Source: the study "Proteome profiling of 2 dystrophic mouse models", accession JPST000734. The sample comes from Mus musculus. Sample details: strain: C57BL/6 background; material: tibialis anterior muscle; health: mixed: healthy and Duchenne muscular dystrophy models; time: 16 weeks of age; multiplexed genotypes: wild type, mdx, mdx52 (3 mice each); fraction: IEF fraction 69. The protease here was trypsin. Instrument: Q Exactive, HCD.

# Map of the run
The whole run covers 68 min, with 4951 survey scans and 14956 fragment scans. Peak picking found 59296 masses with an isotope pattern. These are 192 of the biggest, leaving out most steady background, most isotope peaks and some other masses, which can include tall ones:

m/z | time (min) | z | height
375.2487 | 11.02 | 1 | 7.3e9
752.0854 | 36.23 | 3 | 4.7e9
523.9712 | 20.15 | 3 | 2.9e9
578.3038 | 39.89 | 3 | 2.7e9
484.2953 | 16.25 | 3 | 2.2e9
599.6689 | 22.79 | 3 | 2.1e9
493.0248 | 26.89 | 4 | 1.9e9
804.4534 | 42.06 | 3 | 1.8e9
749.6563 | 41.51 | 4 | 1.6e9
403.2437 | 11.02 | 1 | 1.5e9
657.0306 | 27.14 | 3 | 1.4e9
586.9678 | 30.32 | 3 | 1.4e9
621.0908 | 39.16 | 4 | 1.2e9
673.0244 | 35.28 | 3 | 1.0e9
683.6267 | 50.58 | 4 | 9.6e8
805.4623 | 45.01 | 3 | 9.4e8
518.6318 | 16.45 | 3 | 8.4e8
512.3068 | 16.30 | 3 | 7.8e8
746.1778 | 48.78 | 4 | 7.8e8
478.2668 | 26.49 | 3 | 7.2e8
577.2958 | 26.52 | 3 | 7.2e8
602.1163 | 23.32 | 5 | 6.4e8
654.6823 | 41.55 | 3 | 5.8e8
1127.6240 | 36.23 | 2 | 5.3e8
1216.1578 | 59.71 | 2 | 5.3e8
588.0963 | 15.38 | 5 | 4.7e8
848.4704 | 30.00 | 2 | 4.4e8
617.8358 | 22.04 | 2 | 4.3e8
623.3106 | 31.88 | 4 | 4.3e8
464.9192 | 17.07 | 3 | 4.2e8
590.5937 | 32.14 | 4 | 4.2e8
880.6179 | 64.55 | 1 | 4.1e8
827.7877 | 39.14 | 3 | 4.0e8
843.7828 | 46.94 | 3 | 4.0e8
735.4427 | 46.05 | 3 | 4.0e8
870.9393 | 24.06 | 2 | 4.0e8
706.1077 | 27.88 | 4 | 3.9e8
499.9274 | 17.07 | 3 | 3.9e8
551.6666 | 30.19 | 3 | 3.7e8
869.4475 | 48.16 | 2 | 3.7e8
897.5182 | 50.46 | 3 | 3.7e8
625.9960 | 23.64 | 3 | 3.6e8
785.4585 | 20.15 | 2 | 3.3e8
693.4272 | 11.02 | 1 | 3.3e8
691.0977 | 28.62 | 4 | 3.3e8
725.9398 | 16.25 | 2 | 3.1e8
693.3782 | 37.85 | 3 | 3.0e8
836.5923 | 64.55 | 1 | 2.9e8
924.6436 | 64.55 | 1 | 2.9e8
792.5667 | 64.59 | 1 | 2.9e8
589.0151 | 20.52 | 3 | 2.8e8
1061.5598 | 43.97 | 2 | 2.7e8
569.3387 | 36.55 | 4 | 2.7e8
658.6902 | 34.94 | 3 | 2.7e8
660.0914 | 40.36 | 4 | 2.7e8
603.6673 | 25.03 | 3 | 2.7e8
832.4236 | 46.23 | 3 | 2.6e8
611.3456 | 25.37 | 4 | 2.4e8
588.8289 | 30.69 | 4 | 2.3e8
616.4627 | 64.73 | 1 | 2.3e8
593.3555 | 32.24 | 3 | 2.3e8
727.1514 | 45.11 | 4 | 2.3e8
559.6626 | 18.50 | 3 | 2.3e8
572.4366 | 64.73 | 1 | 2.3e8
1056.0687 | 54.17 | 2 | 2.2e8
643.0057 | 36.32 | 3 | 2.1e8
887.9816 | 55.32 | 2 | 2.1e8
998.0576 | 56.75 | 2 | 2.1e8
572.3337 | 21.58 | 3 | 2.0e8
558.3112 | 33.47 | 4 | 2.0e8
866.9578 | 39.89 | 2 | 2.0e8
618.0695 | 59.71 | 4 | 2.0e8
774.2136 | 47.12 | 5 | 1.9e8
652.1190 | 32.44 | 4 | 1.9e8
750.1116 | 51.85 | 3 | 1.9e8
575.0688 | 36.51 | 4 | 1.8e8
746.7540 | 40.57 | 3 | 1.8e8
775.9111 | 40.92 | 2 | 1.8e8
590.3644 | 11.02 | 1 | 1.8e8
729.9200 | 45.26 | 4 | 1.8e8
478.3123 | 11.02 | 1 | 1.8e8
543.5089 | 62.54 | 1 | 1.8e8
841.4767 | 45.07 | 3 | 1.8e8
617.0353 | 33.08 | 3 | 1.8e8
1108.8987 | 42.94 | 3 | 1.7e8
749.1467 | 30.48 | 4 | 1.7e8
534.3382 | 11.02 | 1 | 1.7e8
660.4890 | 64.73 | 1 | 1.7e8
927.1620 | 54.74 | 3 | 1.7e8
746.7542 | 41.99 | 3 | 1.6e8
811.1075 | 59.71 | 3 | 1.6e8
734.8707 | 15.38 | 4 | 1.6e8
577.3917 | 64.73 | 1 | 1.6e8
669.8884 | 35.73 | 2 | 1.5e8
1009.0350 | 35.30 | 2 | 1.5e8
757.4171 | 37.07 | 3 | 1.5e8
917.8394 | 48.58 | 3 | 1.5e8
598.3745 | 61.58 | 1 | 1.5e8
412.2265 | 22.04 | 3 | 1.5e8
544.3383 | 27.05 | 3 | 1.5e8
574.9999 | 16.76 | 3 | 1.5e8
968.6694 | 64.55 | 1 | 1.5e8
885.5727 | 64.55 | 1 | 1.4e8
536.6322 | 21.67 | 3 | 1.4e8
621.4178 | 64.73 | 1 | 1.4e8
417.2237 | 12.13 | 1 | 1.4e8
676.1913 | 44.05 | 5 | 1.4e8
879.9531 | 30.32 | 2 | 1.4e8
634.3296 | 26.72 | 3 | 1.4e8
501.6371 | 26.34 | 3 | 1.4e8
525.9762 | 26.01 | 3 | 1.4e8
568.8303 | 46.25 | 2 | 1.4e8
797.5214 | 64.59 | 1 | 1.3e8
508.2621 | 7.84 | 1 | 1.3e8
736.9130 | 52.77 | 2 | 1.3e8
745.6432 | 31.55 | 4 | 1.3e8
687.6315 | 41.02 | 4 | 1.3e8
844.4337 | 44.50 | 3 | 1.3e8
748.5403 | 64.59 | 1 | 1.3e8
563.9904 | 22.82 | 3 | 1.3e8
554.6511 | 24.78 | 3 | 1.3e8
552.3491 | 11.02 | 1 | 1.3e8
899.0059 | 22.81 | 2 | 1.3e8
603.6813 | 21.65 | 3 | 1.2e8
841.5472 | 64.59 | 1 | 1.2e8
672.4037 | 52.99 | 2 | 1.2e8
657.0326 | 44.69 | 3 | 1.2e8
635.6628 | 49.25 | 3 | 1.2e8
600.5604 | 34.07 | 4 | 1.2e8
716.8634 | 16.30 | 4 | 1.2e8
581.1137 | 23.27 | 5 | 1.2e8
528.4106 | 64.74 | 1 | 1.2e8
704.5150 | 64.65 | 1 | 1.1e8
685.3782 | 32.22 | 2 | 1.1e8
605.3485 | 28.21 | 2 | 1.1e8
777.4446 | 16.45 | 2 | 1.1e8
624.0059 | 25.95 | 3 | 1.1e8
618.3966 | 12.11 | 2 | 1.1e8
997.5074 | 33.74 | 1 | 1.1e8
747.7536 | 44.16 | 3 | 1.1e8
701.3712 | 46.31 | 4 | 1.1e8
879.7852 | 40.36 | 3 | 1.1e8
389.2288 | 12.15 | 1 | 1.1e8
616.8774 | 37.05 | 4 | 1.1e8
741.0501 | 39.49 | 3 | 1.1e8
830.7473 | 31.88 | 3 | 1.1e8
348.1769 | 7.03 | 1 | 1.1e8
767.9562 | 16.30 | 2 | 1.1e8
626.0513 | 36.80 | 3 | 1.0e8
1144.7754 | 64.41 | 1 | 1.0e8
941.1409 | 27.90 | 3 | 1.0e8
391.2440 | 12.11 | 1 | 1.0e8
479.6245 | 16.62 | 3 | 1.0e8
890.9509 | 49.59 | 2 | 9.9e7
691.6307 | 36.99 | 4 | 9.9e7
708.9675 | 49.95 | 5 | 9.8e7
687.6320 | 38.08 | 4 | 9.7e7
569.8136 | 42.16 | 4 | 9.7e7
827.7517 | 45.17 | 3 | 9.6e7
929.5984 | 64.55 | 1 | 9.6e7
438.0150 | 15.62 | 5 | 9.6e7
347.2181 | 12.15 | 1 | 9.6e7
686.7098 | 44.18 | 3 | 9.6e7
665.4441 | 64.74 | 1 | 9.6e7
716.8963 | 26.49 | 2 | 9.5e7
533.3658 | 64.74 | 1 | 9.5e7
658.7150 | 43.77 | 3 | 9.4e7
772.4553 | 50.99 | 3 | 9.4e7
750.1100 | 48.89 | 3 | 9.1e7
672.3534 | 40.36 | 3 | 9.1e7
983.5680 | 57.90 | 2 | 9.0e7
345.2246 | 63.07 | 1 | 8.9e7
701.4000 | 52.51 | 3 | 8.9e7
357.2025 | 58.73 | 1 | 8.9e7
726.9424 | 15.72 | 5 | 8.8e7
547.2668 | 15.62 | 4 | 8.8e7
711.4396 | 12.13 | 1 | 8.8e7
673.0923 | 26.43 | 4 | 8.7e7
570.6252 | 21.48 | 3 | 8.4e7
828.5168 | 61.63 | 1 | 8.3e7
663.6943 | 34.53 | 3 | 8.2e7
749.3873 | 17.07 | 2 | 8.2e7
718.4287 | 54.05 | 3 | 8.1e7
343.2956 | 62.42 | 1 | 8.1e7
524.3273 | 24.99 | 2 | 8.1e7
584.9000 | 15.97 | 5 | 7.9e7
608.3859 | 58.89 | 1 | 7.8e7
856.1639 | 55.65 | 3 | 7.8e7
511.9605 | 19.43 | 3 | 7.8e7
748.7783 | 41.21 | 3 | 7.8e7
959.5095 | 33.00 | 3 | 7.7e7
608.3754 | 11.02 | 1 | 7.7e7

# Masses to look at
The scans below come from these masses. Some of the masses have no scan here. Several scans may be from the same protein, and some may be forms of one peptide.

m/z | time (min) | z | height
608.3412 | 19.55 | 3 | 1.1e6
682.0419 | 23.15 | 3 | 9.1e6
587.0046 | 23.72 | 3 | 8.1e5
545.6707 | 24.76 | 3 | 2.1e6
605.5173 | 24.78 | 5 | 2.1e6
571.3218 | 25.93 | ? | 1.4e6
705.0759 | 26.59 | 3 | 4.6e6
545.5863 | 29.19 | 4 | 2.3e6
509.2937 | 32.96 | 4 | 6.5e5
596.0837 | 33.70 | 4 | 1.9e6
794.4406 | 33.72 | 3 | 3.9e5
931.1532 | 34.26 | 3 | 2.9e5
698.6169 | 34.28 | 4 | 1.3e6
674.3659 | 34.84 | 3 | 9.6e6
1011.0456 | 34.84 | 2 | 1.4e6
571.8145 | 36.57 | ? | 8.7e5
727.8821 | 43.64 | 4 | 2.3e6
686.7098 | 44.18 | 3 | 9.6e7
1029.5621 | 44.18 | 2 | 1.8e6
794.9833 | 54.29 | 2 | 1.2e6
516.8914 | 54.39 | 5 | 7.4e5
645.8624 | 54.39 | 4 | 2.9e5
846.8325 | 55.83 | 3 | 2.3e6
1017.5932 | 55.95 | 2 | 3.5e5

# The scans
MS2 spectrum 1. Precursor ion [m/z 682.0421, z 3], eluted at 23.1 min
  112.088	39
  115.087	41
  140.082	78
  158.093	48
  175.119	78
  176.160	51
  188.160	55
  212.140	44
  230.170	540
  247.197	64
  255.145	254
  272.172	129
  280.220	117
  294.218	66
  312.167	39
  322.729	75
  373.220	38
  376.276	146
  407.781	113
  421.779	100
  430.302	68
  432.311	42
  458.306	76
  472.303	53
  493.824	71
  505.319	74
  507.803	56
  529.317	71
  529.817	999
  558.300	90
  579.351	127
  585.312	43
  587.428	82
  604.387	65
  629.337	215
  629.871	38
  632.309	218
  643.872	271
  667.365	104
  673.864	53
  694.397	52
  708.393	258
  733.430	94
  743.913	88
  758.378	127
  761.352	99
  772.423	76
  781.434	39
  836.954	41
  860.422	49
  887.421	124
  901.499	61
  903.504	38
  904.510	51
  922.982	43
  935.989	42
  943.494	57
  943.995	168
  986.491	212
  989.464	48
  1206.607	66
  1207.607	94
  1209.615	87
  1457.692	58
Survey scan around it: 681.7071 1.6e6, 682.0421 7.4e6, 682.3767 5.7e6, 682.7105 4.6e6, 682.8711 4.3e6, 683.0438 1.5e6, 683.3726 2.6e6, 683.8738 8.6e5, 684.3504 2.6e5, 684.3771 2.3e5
Possible peptides:
#1 [+229.1629]-K[+229.1629]GPTTDVEEAGQTPR, firm
Marked peaks: 529.817 -> b6^2, 230.170 -> intact tag, 643.872 -> b8^2, 708.393 -> b9^2, 255.145 -> y2-17, 629.337 -> y6, 986.491 -> y9, 272.172 -> y2, 758.378 -> y7, 579.351 -> b7^2, 887.421 -> y8, 421.779 -> b4^2, 558.300 -> y5, 743.913 -> b10^2, 587.428 -> b1, 175.119 -> y1, 772.423 -> b11^2, 322.729 -> b2^2, 294.218 -> b1^2, 1457.692 -> y14, 472.303 -> b5^2, 158.093 -> y1-17, 112.088 -> imm R-17, 373.220 -> y3

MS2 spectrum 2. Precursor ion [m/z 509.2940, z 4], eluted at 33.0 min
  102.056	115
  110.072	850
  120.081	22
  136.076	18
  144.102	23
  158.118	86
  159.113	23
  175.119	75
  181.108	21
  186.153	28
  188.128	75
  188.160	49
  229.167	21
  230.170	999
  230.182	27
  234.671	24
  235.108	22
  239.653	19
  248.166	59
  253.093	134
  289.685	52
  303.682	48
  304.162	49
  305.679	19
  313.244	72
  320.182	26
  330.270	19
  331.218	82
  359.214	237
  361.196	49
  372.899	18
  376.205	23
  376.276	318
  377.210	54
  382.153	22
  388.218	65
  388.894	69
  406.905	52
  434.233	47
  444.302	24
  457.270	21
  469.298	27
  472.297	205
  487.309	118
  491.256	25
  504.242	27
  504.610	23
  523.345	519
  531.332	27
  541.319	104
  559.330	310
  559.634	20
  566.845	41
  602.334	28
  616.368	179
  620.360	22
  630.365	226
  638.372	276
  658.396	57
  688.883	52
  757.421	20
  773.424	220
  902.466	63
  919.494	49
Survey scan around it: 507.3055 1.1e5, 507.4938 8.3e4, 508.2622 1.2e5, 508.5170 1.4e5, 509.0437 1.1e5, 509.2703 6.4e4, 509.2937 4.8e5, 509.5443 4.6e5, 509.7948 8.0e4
Possible peptides:
#1 [+229.1629]-EISVDEK[+229.1629]HDFK[+229.1629], firm
Marked peaks: 230.170 -> intact tag, 110.072 -> imm H, 523.345 -> y2, 376.276 -> y1, 559.330 -> b3, 638.372 -> y3, 359.214 -> b1, 630.365 -> b7^2, 773.424 -> b5, 472.297 -> b2, 253.093 -> internal-HD, 487.309 -> internal-EK[+229.1629], 102.056 -> imm E, 541.319 -> b3-18, 331.218 -> a1, 388.218 -> y4^2, 902.466 -> b6, 658.396 -> b4, 688.883 -> y7^2, 566.845 -> y5^2, 602.334 -> internal-DEK[+229.1629], 469.298 -> internal-EK[+229.1629]-18, 531.332 -> a3, 444.302 -> a2, 504.610 -> b9^3, 120.081 -> imm F, 620.360 -> y3-18, 757.421 -> y4-18

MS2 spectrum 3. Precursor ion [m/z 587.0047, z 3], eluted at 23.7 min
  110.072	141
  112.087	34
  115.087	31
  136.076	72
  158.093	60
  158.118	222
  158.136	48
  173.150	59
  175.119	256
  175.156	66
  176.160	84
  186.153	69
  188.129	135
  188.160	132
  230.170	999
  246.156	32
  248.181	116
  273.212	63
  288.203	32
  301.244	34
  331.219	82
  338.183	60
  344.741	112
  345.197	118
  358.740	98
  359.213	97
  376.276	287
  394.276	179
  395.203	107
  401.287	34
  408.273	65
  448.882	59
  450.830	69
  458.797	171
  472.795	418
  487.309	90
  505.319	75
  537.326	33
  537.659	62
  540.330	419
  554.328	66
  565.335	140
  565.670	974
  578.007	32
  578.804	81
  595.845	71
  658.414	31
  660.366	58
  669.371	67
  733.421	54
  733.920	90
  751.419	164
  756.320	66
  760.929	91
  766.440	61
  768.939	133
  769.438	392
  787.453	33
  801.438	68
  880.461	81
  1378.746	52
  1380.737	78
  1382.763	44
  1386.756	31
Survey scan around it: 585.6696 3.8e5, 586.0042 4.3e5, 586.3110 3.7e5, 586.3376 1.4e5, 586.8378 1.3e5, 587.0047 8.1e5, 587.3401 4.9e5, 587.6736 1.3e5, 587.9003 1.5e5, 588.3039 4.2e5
Possible peptides:
#1 [+229.1629]-EK[+229.1629]VEYM[+15.9949]EK[+229.1629], good
Marked peaks: 230.170 -> intact tag, 565.670 -> parent-64^3, 472.795 -> b4^2, 376.276 -> y1, 751.419 -> y4-64, 358.740 -> b2^2, 359.213 -> b1, 487.309 -> y2-18, 331.219 -> a1, 880.461 -> y5-64, 505.319 -> y2, 136.076 -> imm Y, 554.328 -> b5^2, 408.273 -> b3^2

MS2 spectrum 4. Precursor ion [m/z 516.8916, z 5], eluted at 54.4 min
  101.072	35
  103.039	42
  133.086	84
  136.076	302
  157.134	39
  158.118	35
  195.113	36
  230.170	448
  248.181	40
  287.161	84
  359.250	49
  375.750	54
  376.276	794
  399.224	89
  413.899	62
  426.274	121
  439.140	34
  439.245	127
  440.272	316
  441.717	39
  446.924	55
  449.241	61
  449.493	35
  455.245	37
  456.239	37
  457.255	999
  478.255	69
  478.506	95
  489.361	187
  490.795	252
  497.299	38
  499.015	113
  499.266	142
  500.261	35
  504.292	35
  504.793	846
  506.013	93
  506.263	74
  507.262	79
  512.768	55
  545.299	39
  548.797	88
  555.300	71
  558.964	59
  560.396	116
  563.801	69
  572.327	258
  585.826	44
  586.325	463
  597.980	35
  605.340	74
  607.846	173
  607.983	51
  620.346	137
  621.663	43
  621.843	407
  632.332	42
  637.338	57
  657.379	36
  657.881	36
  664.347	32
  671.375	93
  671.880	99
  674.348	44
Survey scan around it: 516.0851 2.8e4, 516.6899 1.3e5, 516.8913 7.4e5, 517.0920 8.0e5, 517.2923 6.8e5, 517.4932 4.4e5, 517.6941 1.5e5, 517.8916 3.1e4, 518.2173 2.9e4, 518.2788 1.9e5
Possible peptides:
#1 [+229.1629]-YK[+229.1629]EEYAVLISEAQAIK[+229.1629] with a calcium ion in place of two protons (+37.947 Da) (unlocalised), good
Marked peaks: 504.793 -> b4^2, 376.276 -> y1, 586.325 -> b5^2, 230.170 -> intact tag, 621.843 -> b6^2, 440.272 -> b3^2, 136.076 -> imm Y, 489.361 -> y2, 620.346 -> y9^2, 560.396 -> y3, 671.880 -> b7^2 isotope, 671.375 -> b7^2, 507.262 -> y7^2, 563.801 -> y8^2, 375.750 -> b2^2, 359.250 -> y1-17, 101.072 -> imm Q

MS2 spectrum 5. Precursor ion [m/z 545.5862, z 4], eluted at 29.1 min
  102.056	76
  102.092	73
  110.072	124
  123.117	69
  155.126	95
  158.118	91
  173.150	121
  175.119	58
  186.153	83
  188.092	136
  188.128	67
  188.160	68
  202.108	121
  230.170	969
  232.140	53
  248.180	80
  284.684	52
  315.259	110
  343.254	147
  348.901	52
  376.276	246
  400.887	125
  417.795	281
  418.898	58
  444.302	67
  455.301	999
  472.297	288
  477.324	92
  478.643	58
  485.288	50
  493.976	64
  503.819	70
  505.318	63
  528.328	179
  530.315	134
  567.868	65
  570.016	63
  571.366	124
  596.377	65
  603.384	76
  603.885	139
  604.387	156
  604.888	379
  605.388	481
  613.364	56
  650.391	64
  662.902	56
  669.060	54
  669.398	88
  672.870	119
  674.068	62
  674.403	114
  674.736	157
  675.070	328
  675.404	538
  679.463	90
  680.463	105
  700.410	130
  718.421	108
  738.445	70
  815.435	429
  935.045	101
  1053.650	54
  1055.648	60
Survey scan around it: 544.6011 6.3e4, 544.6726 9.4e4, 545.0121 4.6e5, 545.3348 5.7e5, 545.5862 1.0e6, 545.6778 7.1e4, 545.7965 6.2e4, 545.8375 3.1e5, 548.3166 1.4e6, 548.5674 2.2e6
Possible peptides:
#1 [+229.1629]-LEVEN[+0.9840]K[+229.1629]GDK[+229.1629]TK[+229.1629] at M+1, good
Marked peaks: 455.301 -> y6^3, 230.170 -> intact tag, 815.435 -> b5, 472.297 -> b2, 417.795 -> y3^2, 376.276 -> y1, 343.254 -> b1, 530.315 -> internal-N[+0.9840]K[+229.1629]G, 700.410 -> b4, 571.366 -> b3, 672.870 -> b8^2, 315.259 -> a1, 477.324 -> y2, 102.056 -> imm E, 503.819 -> y5^2, 444.302 -> a2

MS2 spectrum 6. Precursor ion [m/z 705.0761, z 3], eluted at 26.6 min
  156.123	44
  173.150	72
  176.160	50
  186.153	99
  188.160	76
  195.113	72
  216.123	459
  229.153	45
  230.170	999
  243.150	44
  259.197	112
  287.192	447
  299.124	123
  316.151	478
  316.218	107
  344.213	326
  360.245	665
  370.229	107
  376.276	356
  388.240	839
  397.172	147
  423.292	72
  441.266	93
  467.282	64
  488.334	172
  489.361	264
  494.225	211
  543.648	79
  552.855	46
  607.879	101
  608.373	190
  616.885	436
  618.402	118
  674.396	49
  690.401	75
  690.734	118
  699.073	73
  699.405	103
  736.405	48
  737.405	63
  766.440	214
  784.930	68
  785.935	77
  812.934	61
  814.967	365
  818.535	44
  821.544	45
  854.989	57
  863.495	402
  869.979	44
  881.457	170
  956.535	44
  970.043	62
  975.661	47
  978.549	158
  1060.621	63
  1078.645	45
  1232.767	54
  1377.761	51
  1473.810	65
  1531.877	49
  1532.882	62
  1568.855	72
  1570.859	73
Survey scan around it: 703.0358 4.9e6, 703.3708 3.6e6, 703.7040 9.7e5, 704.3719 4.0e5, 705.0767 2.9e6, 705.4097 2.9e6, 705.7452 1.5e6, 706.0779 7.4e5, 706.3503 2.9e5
Possible peptides:
#1 [+229.1629]-GTPPPSDQEK[+229.1629]ELK[+229.1629], firm
Marked peaks: 230.170 -> intact tag, 388.240 -> b2, 360.245 -> a2, 287.192 -> b1, 616.885 -> y6^2, 863.495 -> y11^2, 814.967 -> y10^2, 376.276 -> y1, 489.361 -> y2, 494.225 -> internal-PPPSD, 608.373 -> y6-17^2, 488.334 -> y4^2, 881.457 -> b7, 397.172 -> internal-PPSD, 618.402 -> y3, 259.197 -> a1, 370.229 -> b2-18, 699.405 -> parent-17^3, 607.879 -> y6-18^2, 543.648 -> y10^3, 699.073 -> parent-18^3, 195.113 -> internal-PP, 467.282 -> b3-18, 1532.882 -> y9 isotope, 812.934 -> b11^2, 854.989 -> y11-17^2, 1232.767 -> y6, 674.396 -> y7^2, 1531.877 -> y9, 975.661 -> y4, 552.855 -> y5^2

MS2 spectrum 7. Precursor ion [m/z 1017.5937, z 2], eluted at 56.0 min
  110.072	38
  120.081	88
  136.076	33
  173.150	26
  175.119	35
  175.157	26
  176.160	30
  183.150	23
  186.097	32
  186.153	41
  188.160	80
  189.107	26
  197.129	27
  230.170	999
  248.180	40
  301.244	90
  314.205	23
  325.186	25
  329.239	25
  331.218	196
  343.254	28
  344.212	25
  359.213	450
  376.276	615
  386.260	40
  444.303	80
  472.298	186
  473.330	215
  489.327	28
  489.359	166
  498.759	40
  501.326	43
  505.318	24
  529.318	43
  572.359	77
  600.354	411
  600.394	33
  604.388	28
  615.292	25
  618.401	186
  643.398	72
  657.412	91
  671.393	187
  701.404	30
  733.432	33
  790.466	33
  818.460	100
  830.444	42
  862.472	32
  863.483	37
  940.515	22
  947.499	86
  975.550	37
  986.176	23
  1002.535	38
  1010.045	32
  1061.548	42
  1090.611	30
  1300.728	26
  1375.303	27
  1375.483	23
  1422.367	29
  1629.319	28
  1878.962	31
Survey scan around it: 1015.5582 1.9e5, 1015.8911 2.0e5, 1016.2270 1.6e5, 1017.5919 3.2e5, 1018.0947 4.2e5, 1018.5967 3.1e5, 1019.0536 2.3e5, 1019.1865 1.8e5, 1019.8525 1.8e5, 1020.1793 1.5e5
Possible peptides: none found

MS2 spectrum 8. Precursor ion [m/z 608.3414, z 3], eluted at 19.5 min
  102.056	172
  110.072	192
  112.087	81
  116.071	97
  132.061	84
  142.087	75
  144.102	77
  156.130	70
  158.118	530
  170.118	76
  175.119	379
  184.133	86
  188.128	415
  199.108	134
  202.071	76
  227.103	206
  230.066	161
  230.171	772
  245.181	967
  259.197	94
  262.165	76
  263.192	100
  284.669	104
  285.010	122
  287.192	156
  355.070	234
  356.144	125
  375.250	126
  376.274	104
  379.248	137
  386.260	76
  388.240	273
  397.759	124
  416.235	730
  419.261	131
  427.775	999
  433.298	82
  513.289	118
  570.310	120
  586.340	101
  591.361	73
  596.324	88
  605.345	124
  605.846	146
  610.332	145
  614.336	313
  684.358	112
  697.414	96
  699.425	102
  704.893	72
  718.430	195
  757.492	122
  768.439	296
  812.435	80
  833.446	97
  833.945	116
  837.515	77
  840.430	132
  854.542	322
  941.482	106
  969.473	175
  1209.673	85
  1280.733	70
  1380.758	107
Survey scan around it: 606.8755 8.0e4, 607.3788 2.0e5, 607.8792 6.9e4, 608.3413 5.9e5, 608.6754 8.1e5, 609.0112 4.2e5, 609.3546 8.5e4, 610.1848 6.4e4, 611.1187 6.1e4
Possible peptides:
#1 [+229.1629]-GEPTPEEPPK[+229.1629]QR, firm
Marked peaks: 427.775 -> y5^2, 230.171 -> intact tag, 416.235 -> b2, 175.119 -> y1, 854.542 -> y5, 614.336 -> b4, 388.240 -> a2, 969.473 -> b7, 102.056 -> imm E, 287.192 -> b1, 605.846 -> y8^2 isotope, 379.248 -> y4^2, 840.430 -> b6, 419.261 -> y5-17^2, 356.144 -> internal-PEE, 605.345 -> y8^2, 757.492 -> y4, 513.289 -> b3, 941.482 -> a7, 586.340 -> a4, 259.197 -> a1, 596.324 -> b4-18, 1209.673 -> y8, 112.087 -> imm R-17, 812.435 -> a6, 837.515 -> y5-17

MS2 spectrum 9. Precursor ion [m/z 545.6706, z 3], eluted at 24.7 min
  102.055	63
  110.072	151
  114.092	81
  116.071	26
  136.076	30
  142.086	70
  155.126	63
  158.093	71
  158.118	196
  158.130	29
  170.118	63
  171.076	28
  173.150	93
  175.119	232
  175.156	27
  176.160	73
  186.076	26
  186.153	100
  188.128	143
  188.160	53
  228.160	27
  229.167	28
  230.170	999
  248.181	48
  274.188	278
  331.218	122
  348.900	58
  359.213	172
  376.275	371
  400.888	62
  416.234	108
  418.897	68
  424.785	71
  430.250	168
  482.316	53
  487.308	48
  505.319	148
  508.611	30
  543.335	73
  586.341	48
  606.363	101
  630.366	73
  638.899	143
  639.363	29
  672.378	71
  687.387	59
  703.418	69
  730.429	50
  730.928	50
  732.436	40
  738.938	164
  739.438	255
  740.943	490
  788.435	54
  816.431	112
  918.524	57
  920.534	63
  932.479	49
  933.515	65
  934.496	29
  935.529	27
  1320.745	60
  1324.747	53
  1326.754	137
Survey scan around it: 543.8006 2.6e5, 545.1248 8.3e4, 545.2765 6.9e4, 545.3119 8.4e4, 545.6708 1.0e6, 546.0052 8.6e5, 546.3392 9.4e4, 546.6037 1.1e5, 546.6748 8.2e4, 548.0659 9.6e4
Possible peptides:
#1 [+229.1629]-EALEK[+229.1629]TEK[+229.1629], firm
Marked peaks: 230.170 -> intact tag, 376.275 -> y1, 359.213 -> b1, 430.250 -> b2, 505.319 -> y2, 638.899 -> y7^2, 331.218 -> a1, 606.363 -> y3, 543.335 -> b3, 630.366 -> b7^2, 672.378 -> b4, 102.055 -> imm E, 482.316 -> y4^2, 487.308 -> y2-18

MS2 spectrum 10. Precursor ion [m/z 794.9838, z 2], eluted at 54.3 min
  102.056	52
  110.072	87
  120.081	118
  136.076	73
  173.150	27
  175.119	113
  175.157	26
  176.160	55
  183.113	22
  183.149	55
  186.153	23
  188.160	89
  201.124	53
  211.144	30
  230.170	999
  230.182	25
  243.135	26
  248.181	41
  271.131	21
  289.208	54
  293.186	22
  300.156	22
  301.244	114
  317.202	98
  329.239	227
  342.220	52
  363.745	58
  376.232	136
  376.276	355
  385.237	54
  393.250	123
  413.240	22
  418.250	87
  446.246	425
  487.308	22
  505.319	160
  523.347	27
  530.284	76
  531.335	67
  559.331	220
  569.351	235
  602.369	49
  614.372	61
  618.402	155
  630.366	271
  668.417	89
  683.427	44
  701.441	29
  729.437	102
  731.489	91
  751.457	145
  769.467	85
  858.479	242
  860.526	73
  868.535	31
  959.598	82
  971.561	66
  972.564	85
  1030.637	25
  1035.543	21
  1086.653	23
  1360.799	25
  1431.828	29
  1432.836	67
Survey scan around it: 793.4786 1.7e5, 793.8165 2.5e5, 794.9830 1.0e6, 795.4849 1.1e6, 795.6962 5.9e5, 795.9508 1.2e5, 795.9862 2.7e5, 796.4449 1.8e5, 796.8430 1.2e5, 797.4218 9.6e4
Possible peptides:
#1 [+229.1629]-SELAVEILEK[+229.1629], firm
Marked peaks: 230.170 -> intact tag, 446.246 -> b2, 376.276 -> y1, 630.366 -> b4, 858.479 -> b6, 559.331 -> b3, 505.319 -> y2, 618.402 -> y3, 729.437 -> b5, 317.202 -> b1, 731.489 -> y4, 418.250 -> a2, 959.598 -> y6, 860.526 -> y5, 531.335 -> a3, 971.561 -> b7, 289.208 -> a1, 102.056 -> imm E, 602.369 -> a4, 701.441 -> a5, 243.135 -> internal-EL, 1030.637 -> y7, 300.156 -> internal-AVE, 487.308 -> y2-18, 413.240 -> internal-ELAV

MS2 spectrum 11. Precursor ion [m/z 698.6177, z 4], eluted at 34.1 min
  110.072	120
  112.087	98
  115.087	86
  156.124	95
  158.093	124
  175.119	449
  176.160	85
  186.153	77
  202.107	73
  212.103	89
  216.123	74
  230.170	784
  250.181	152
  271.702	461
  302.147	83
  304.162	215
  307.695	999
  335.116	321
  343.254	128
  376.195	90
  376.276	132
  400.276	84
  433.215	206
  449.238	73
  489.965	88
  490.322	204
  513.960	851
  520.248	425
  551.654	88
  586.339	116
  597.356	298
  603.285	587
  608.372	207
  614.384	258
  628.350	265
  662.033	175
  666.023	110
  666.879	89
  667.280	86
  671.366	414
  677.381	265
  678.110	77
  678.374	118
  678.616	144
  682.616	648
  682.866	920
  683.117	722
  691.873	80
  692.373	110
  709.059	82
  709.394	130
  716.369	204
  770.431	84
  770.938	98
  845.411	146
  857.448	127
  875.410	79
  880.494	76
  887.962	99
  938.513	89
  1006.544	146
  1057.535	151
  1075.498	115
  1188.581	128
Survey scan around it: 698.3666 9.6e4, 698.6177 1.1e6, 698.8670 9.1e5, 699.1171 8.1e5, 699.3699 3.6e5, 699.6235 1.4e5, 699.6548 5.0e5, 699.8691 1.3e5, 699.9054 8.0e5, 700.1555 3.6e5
Possible peptides:
#1 [+229.1629]-IRDPNQGGK[+229.1629]DITEEIM[+15.9949]SGGGSR, firm
Marked peaks: 307.695 -> b3^2, 682.866 -> parent-64^4 isotope, 513.960 -> b10^3, 230.170 -> intact tag, 683.117 -> parent-64^4 2nd isotope, 682.616 -> parent-64^4, 603.285 -> y7-64, 175.119 -> y1, 520.248 -> y6, 671.366 -> b14^3, 597.356 -> b3-17, 628.350 -> b13^3, 614.384 -> b3, 433.215 -> y5, 716.369 -> y8-64, 250.181 -> b2^2, 1006.544 -> b14^2, 845.411 -> y9-64, 709.394 -> b15^3 isotope, 343.254 -> b1, 1188.581 -> y12-64, 158.093 -> y1-17, 1075.498 -> y11-64, 770.938 -> b10^2 isotope, 112.087 -> imm R-17, 376.195 -> y4, 551.654 -> b11^3, 667.280 -> y7, 770.431 -> b10^2, 302.147 -> y3-17, 709.059 -> b15^3

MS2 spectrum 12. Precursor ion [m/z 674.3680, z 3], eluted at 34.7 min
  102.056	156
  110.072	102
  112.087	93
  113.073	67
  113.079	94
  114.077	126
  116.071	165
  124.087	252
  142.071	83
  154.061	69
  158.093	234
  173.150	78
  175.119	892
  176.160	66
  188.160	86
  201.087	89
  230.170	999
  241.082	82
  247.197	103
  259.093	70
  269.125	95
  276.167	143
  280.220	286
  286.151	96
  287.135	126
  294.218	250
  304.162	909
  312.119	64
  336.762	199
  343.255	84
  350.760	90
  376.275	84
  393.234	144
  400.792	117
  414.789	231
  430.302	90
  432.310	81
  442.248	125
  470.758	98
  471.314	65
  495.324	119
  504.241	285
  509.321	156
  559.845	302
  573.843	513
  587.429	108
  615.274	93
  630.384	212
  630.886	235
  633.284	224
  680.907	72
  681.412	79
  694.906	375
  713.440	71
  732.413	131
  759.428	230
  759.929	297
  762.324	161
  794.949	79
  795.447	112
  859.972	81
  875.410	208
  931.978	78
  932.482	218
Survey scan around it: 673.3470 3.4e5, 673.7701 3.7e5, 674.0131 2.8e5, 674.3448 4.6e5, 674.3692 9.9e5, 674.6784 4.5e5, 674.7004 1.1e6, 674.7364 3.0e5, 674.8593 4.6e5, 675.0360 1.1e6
Possible peptides:
#1 [+229.1629]-MWLK[+229.1629]EIEEEAER, firm
Marked peaks: 230.170 -> intact tag, 304.162 -> y2, 175.119 -> y1, 573.843 -> b5^2, 694.906 -> b7^2, 759.929 -> b8^2 isotope, 504.241 -> y4, 630.886 -> b6^2 isotope, 158.093 -> y1-17, 759.428 -> b8^2, 633.284 -> y5, 630.384 -> b6^2, 875.410 -> y7, 762.324 -> y6, 102.056 -> imm E, 509.321 -> b4^2, 287.135 -> y2-17, 286.151 -> y2-18, 615.274 -> y5-18, 112.087 -> imm R-17, 201.087 -> internal-EA, 241.082 -> internal-EE-18, 259.093 -> internal-EE

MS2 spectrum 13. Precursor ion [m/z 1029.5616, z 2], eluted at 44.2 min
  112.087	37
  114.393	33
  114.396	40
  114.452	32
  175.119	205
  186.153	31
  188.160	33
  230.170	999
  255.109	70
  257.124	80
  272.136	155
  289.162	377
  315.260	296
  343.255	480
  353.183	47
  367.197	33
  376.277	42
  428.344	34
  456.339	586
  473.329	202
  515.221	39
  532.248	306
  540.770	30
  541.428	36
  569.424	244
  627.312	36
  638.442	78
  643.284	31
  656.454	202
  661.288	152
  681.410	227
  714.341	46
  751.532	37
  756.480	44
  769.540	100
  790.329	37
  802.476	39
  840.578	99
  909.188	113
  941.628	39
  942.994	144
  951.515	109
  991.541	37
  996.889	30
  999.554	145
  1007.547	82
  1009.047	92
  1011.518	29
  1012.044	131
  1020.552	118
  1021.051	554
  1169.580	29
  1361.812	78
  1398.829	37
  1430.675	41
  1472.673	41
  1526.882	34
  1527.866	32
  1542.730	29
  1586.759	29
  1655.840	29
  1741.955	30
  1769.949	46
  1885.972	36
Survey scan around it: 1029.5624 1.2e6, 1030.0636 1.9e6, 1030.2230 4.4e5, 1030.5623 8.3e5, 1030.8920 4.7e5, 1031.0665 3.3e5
Possible peptides:
#1 [+229.1629]-ILISLATGNREEGGENR, firm
Marked peaks: 230.170 -> intact tag, 456.339 -> b2, 1021.051 -> parent-17^2, 343.255 -> b1, 289.162 -> y2, 532.248 -> y5, 315.260 -> a1, 569.424 -> b3, 175.119 -> y1, 656.454 -> b4, 272.136 -> y2-17, 661.288 -> y6, 1020.552 -> parent-18^2, 769.540 -> b5, 840.578 -> b6, 638.442 -> b4-18, 1769.949 -> b15, 1472.673 -> y14-17, 941.628 -> b7, 515.221 -> y5-17, 112.087 -> imm R-17, 790.329 -> y7, 751.532 -> b5-18, 541.428 -> a3, 1526.882 -> b12, 428.344 -> a2, 643.284 -> y6-18, 1741.955 -> a15

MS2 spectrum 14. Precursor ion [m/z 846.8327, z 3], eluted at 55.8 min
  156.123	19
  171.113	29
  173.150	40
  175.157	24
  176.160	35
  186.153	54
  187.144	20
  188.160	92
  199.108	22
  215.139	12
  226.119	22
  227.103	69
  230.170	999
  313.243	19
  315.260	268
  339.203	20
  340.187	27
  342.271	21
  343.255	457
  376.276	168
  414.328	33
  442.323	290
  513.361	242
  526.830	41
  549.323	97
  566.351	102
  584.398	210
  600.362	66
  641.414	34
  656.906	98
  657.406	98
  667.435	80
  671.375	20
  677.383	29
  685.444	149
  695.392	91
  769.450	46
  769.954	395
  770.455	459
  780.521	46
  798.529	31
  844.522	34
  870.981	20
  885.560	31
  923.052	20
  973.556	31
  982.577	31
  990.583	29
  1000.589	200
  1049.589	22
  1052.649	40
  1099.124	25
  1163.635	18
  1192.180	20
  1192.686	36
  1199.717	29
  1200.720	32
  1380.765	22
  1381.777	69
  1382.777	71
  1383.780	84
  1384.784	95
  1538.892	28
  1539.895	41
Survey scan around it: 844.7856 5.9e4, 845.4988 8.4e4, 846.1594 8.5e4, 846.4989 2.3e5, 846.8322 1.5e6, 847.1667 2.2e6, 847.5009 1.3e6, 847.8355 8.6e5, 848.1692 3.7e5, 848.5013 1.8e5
Possible peptides:
#1 [+229.1629]-IVAATLSDPELFK[+229.1629]EW[+3.9949]K[+229.1629], good
Marked peaks: 230.170 -> intact tag, 770.455 -> y8^2 isotope, 343.255 -> b1, 769.954 -> y8^2, 442.323 -> b2, 315.260 -> a1, 513.361 -> b3, 584.398 -> b4, 1000.589 -> b8, 376.276 -> y1, 685.444 -> b5, 566.351 -> y2, 657.406 -> y6^2 isotope, 656.906 -> y6^2, 549.323 -> y2-17, 695.392 -> y3, 667.435 -> b5-18, 227.103 -> internal-PE, 600.362 -> y5^2, 780.521 -> b6-18, 1539.895 -> y8 isotope, 526.830 -> y4^2, 1052.649 -> y4, 414.328 -> a2, 1200.720 -> y5 isotope, 798.529 -> b6, 885.560 -> b7, 973.556 -> internal-PELFK[+229.1629]E, 982.577 -> b8-18, 171.113 -> internal-VA, 677.383 -> y3-18, 1199.717 -> y5, 1538.892 -> y8, 340.187 -> internal-PEL, 199.108 -> internal-PE-28, 187.144 -> internal-TL-28, 870.981 -> y10^2, 215.139 -> internal-TL

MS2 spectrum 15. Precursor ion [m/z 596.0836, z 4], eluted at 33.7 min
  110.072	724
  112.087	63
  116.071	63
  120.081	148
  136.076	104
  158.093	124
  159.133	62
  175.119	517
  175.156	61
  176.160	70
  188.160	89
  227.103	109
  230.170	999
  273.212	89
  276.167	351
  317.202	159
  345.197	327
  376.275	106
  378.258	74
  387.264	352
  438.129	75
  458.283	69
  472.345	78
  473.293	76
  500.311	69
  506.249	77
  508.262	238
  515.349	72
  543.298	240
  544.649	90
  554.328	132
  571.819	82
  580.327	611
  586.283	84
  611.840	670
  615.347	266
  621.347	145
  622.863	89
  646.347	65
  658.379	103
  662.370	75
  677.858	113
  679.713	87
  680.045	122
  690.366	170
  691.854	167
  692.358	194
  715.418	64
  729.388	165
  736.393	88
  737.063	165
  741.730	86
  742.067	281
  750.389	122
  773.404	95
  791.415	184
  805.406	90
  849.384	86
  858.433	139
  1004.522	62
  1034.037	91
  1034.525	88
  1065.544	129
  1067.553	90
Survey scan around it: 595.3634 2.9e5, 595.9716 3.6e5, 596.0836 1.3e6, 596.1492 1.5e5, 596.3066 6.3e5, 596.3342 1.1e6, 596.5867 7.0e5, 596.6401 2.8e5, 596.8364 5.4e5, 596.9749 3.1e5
Possible peptides:
#1 [+229.1629]-DYLEK[+229.1629]DC[+57.0215]PEQLK[+229.1629]R, firm
Marked peaks: 230.170 -> intact tag, 611.840 -> b6^2, 580.327 -> y7^2, 175.119 -> y1, 387.264 -> y4^2, 345.197 -> b1, 508.262 -> b2, 692.358 -> b7^2 isotope, 691.854 -> b7^2, 317.202 -> a1, 621.347 -> b3, 554.328 -> b5^2, 158.093 -> y1-17, 680.045 -> y12^3 isotope, 750.389 -> b4, 136.076 -> imm Y, 544.649 -> y9^3, 679.713 -> y12^3, 571.819 -> y7-17^2, 515.349 -> y2-17, 500.311 -> y6^2, 715.418 -> internal-LEK[+229.1629]D, 112.087 -> imm R-17
Likely also present: [+229.1629]-SPEFTHENPLETR [z=3] - 276.167 -> y2, 543.298 -> b3, 615.347 -> y5, 690.366 -> b4, 729.388 -> y6, 791.415 -> b5, 858.433 -> y7

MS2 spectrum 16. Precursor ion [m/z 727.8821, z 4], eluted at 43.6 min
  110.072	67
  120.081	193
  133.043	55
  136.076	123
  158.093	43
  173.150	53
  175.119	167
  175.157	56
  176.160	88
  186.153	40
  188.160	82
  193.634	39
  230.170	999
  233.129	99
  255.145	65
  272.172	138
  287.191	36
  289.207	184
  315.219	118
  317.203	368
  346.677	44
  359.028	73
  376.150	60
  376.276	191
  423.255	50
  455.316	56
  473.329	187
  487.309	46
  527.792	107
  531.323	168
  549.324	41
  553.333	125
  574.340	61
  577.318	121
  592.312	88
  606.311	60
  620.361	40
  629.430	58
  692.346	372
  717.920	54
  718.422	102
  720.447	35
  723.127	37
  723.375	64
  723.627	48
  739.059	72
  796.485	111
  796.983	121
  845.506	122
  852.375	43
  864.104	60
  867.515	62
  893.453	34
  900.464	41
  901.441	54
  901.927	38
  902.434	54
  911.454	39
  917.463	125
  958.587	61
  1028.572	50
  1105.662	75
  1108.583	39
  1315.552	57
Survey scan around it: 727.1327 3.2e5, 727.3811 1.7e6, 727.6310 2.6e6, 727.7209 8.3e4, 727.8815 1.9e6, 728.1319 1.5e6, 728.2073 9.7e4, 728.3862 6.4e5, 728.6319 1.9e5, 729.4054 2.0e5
Possible peptides:
#1 [+229.1629]-SPYDC[+57.0215]SNFDK[+229.1629]EFLSEK[+229.1629]PR at M+2, firm
Marked peaks: 230.170 -> intact tag, 692.346 -> b4, 317.203 -> b1, 120.081 -> imm F, 289.207 -> a1, 531.323 -> y9^3, 175.119 -> y1, 272.172 -> y2, 553.333 -> y7^2, 136.076 -> imm Y, 845.506 -> y5, 577.318 -> b3, 796.983 -> y9^2 isotope, 315.219 -> y3^2, 796.485 -> y9^2, 1105.662 -> y7, 739.059 -> y14^3, 255.145 -> y2-17, 723.375 -> parent-17^4 isotope, 574.340 -> internal-SEK[+229.1629], 958.587 -> y6, 864.104 -> y17^3, 376.150 -> internal-PYD, 629.430 -> y3, 1315.552 -> b9, 455.316 -> internal-K[+229.1629]P, 133.043 -> imm C(cam), 423.255 -> y5^2, 723.627 -> parent-17^4 2nd isotope, 487.309 -> internal-K[+229.1629]E, 852.375 -> b5, 158.093 -> y1-17, 549.324 -> a3, 620.361 -> internal-FDK[+229.1629], 723.127 -> parent-17^4

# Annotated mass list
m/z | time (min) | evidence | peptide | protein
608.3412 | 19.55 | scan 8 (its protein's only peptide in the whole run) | [+229.1629]-GEPTPEEPPK[+229.1629]QR | Tnfaip3 (rests on one peptide)
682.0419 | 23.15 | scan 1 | [+229.1629]-K[+229.1629]GPTTDVEEAGQTPR | Myo18a
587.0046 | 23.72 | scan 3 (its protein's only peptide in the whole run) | [+229.1629]-EK[+229.1629]VEYM[+15.9949]EK[+229.1629] | Nf2 (rests on one peptide)
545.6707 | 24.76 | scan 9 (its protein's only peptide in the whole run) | [+229.1629]-EALEK[+229.1629]TEK[+229.1629] | Actn4 (rests on one peptide)
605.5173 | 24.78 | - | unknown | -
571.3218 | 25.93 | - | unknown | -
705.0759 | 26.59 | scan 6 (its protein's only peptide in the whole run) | [+229.1629]-GTPPPSDQEK[+229.1629]ELK[+229.1629] | Lactb (rests on one peptide)
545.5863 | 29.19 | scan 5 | [+229.1629]-LEVEN[+0.9840]K[+229.1629]GDK[+229.1629]TK[+229.1629] at M+1 | Myom1
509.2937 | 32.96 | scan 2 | [+229.1629]-EISVDEK[+229.1629]HDFK[+229.1629] | Myom1
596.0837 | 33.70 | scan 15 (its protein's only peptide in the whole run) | [+229.1629]-DYLEK[+229.1629]DC[+57.0215]PEQLK[+229.1629]R | Hfe (rests on one peptide)
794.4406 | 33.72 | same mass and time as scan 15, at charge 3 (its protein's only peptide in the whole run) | [+229.1629]-DYLEK[+229.1629]DC[+57.0215]PEQLK[+229.1629]R | Hfe (rests on one peptide)
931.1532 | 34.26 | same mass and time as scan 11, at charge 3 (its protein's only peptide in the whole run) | [+229.1629]-IRDPNQGGK[+229.1629]DITEEIM[+15.9949]SGGGSR | Eif4g3 (rests on one peptide)
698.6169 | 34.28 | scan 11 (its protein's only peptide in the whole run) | [+229.1629]-IRDPNQGGK[+229.1629]DITEEIM[+15.9949]SGGGSR | Eif4g3 (rests on one peptide)
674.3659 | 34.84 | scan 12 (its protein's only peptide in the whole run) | [+229.1629]-MWLK[+229.1629]EIEEEAER | Incenp (rests on one peptide)
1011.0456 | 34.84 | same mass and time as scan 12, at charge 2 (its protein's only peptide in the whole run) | [+229.1629]-MWLK[+229.1629]EIEEEAER | Incenp (rests on one peptide)
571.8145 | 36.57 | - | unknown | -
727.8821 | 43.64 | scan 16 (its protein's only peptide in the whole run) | [+229.1629]-SPYDC[+57.0215]SNFDK[+229.1629]EFLSEK[+229.1629]PR at M+2 | Prkcq (rests on one peptide)
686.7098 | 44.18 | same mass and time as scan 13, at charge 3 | [+229.1629]-ILISLATGNREEGGENR | Anxa6
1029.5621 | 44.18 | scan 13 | [+229.1629]-ILISLATGNREEGGENR | Anxa6
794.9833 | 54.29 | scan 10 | [+229.1629]-SELAVEILEK[+229.1629] | Myom1
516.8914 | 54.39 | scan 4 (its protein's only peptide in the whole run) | [+229.1629]-YK[+229.1629]EEYAVLISEAQAIK[+229.1629] with a calcium ion in place of two protons (+37.947 Da); the site is not settled | Dync1h1 (rests on one peptide)
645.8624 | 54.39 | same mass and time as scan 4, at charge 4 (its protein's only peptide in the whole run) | [+229.1629]-YK[+229.1629]EEYAVLISEAQAIK[+229.1629], carrying a calcium ion in place of two protons (+37.947 Da) at an undetermined site | Dync1h1 (rests on one peptide)
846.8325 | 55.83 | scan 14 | [+229.1629]-IVAATLSDPELFK[+229.1629]EW[+3.9949]K[+229.1629] | Got1
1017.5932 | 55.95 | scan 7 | unknown | -

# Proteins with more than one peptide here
- Scans 2, 5 and 10: 3 peptides of Myomesin-1 (Myom1, Q62234). These scans cover residues 1166-1176, 1230-1239 and 1379-1389 of its 1667 residues.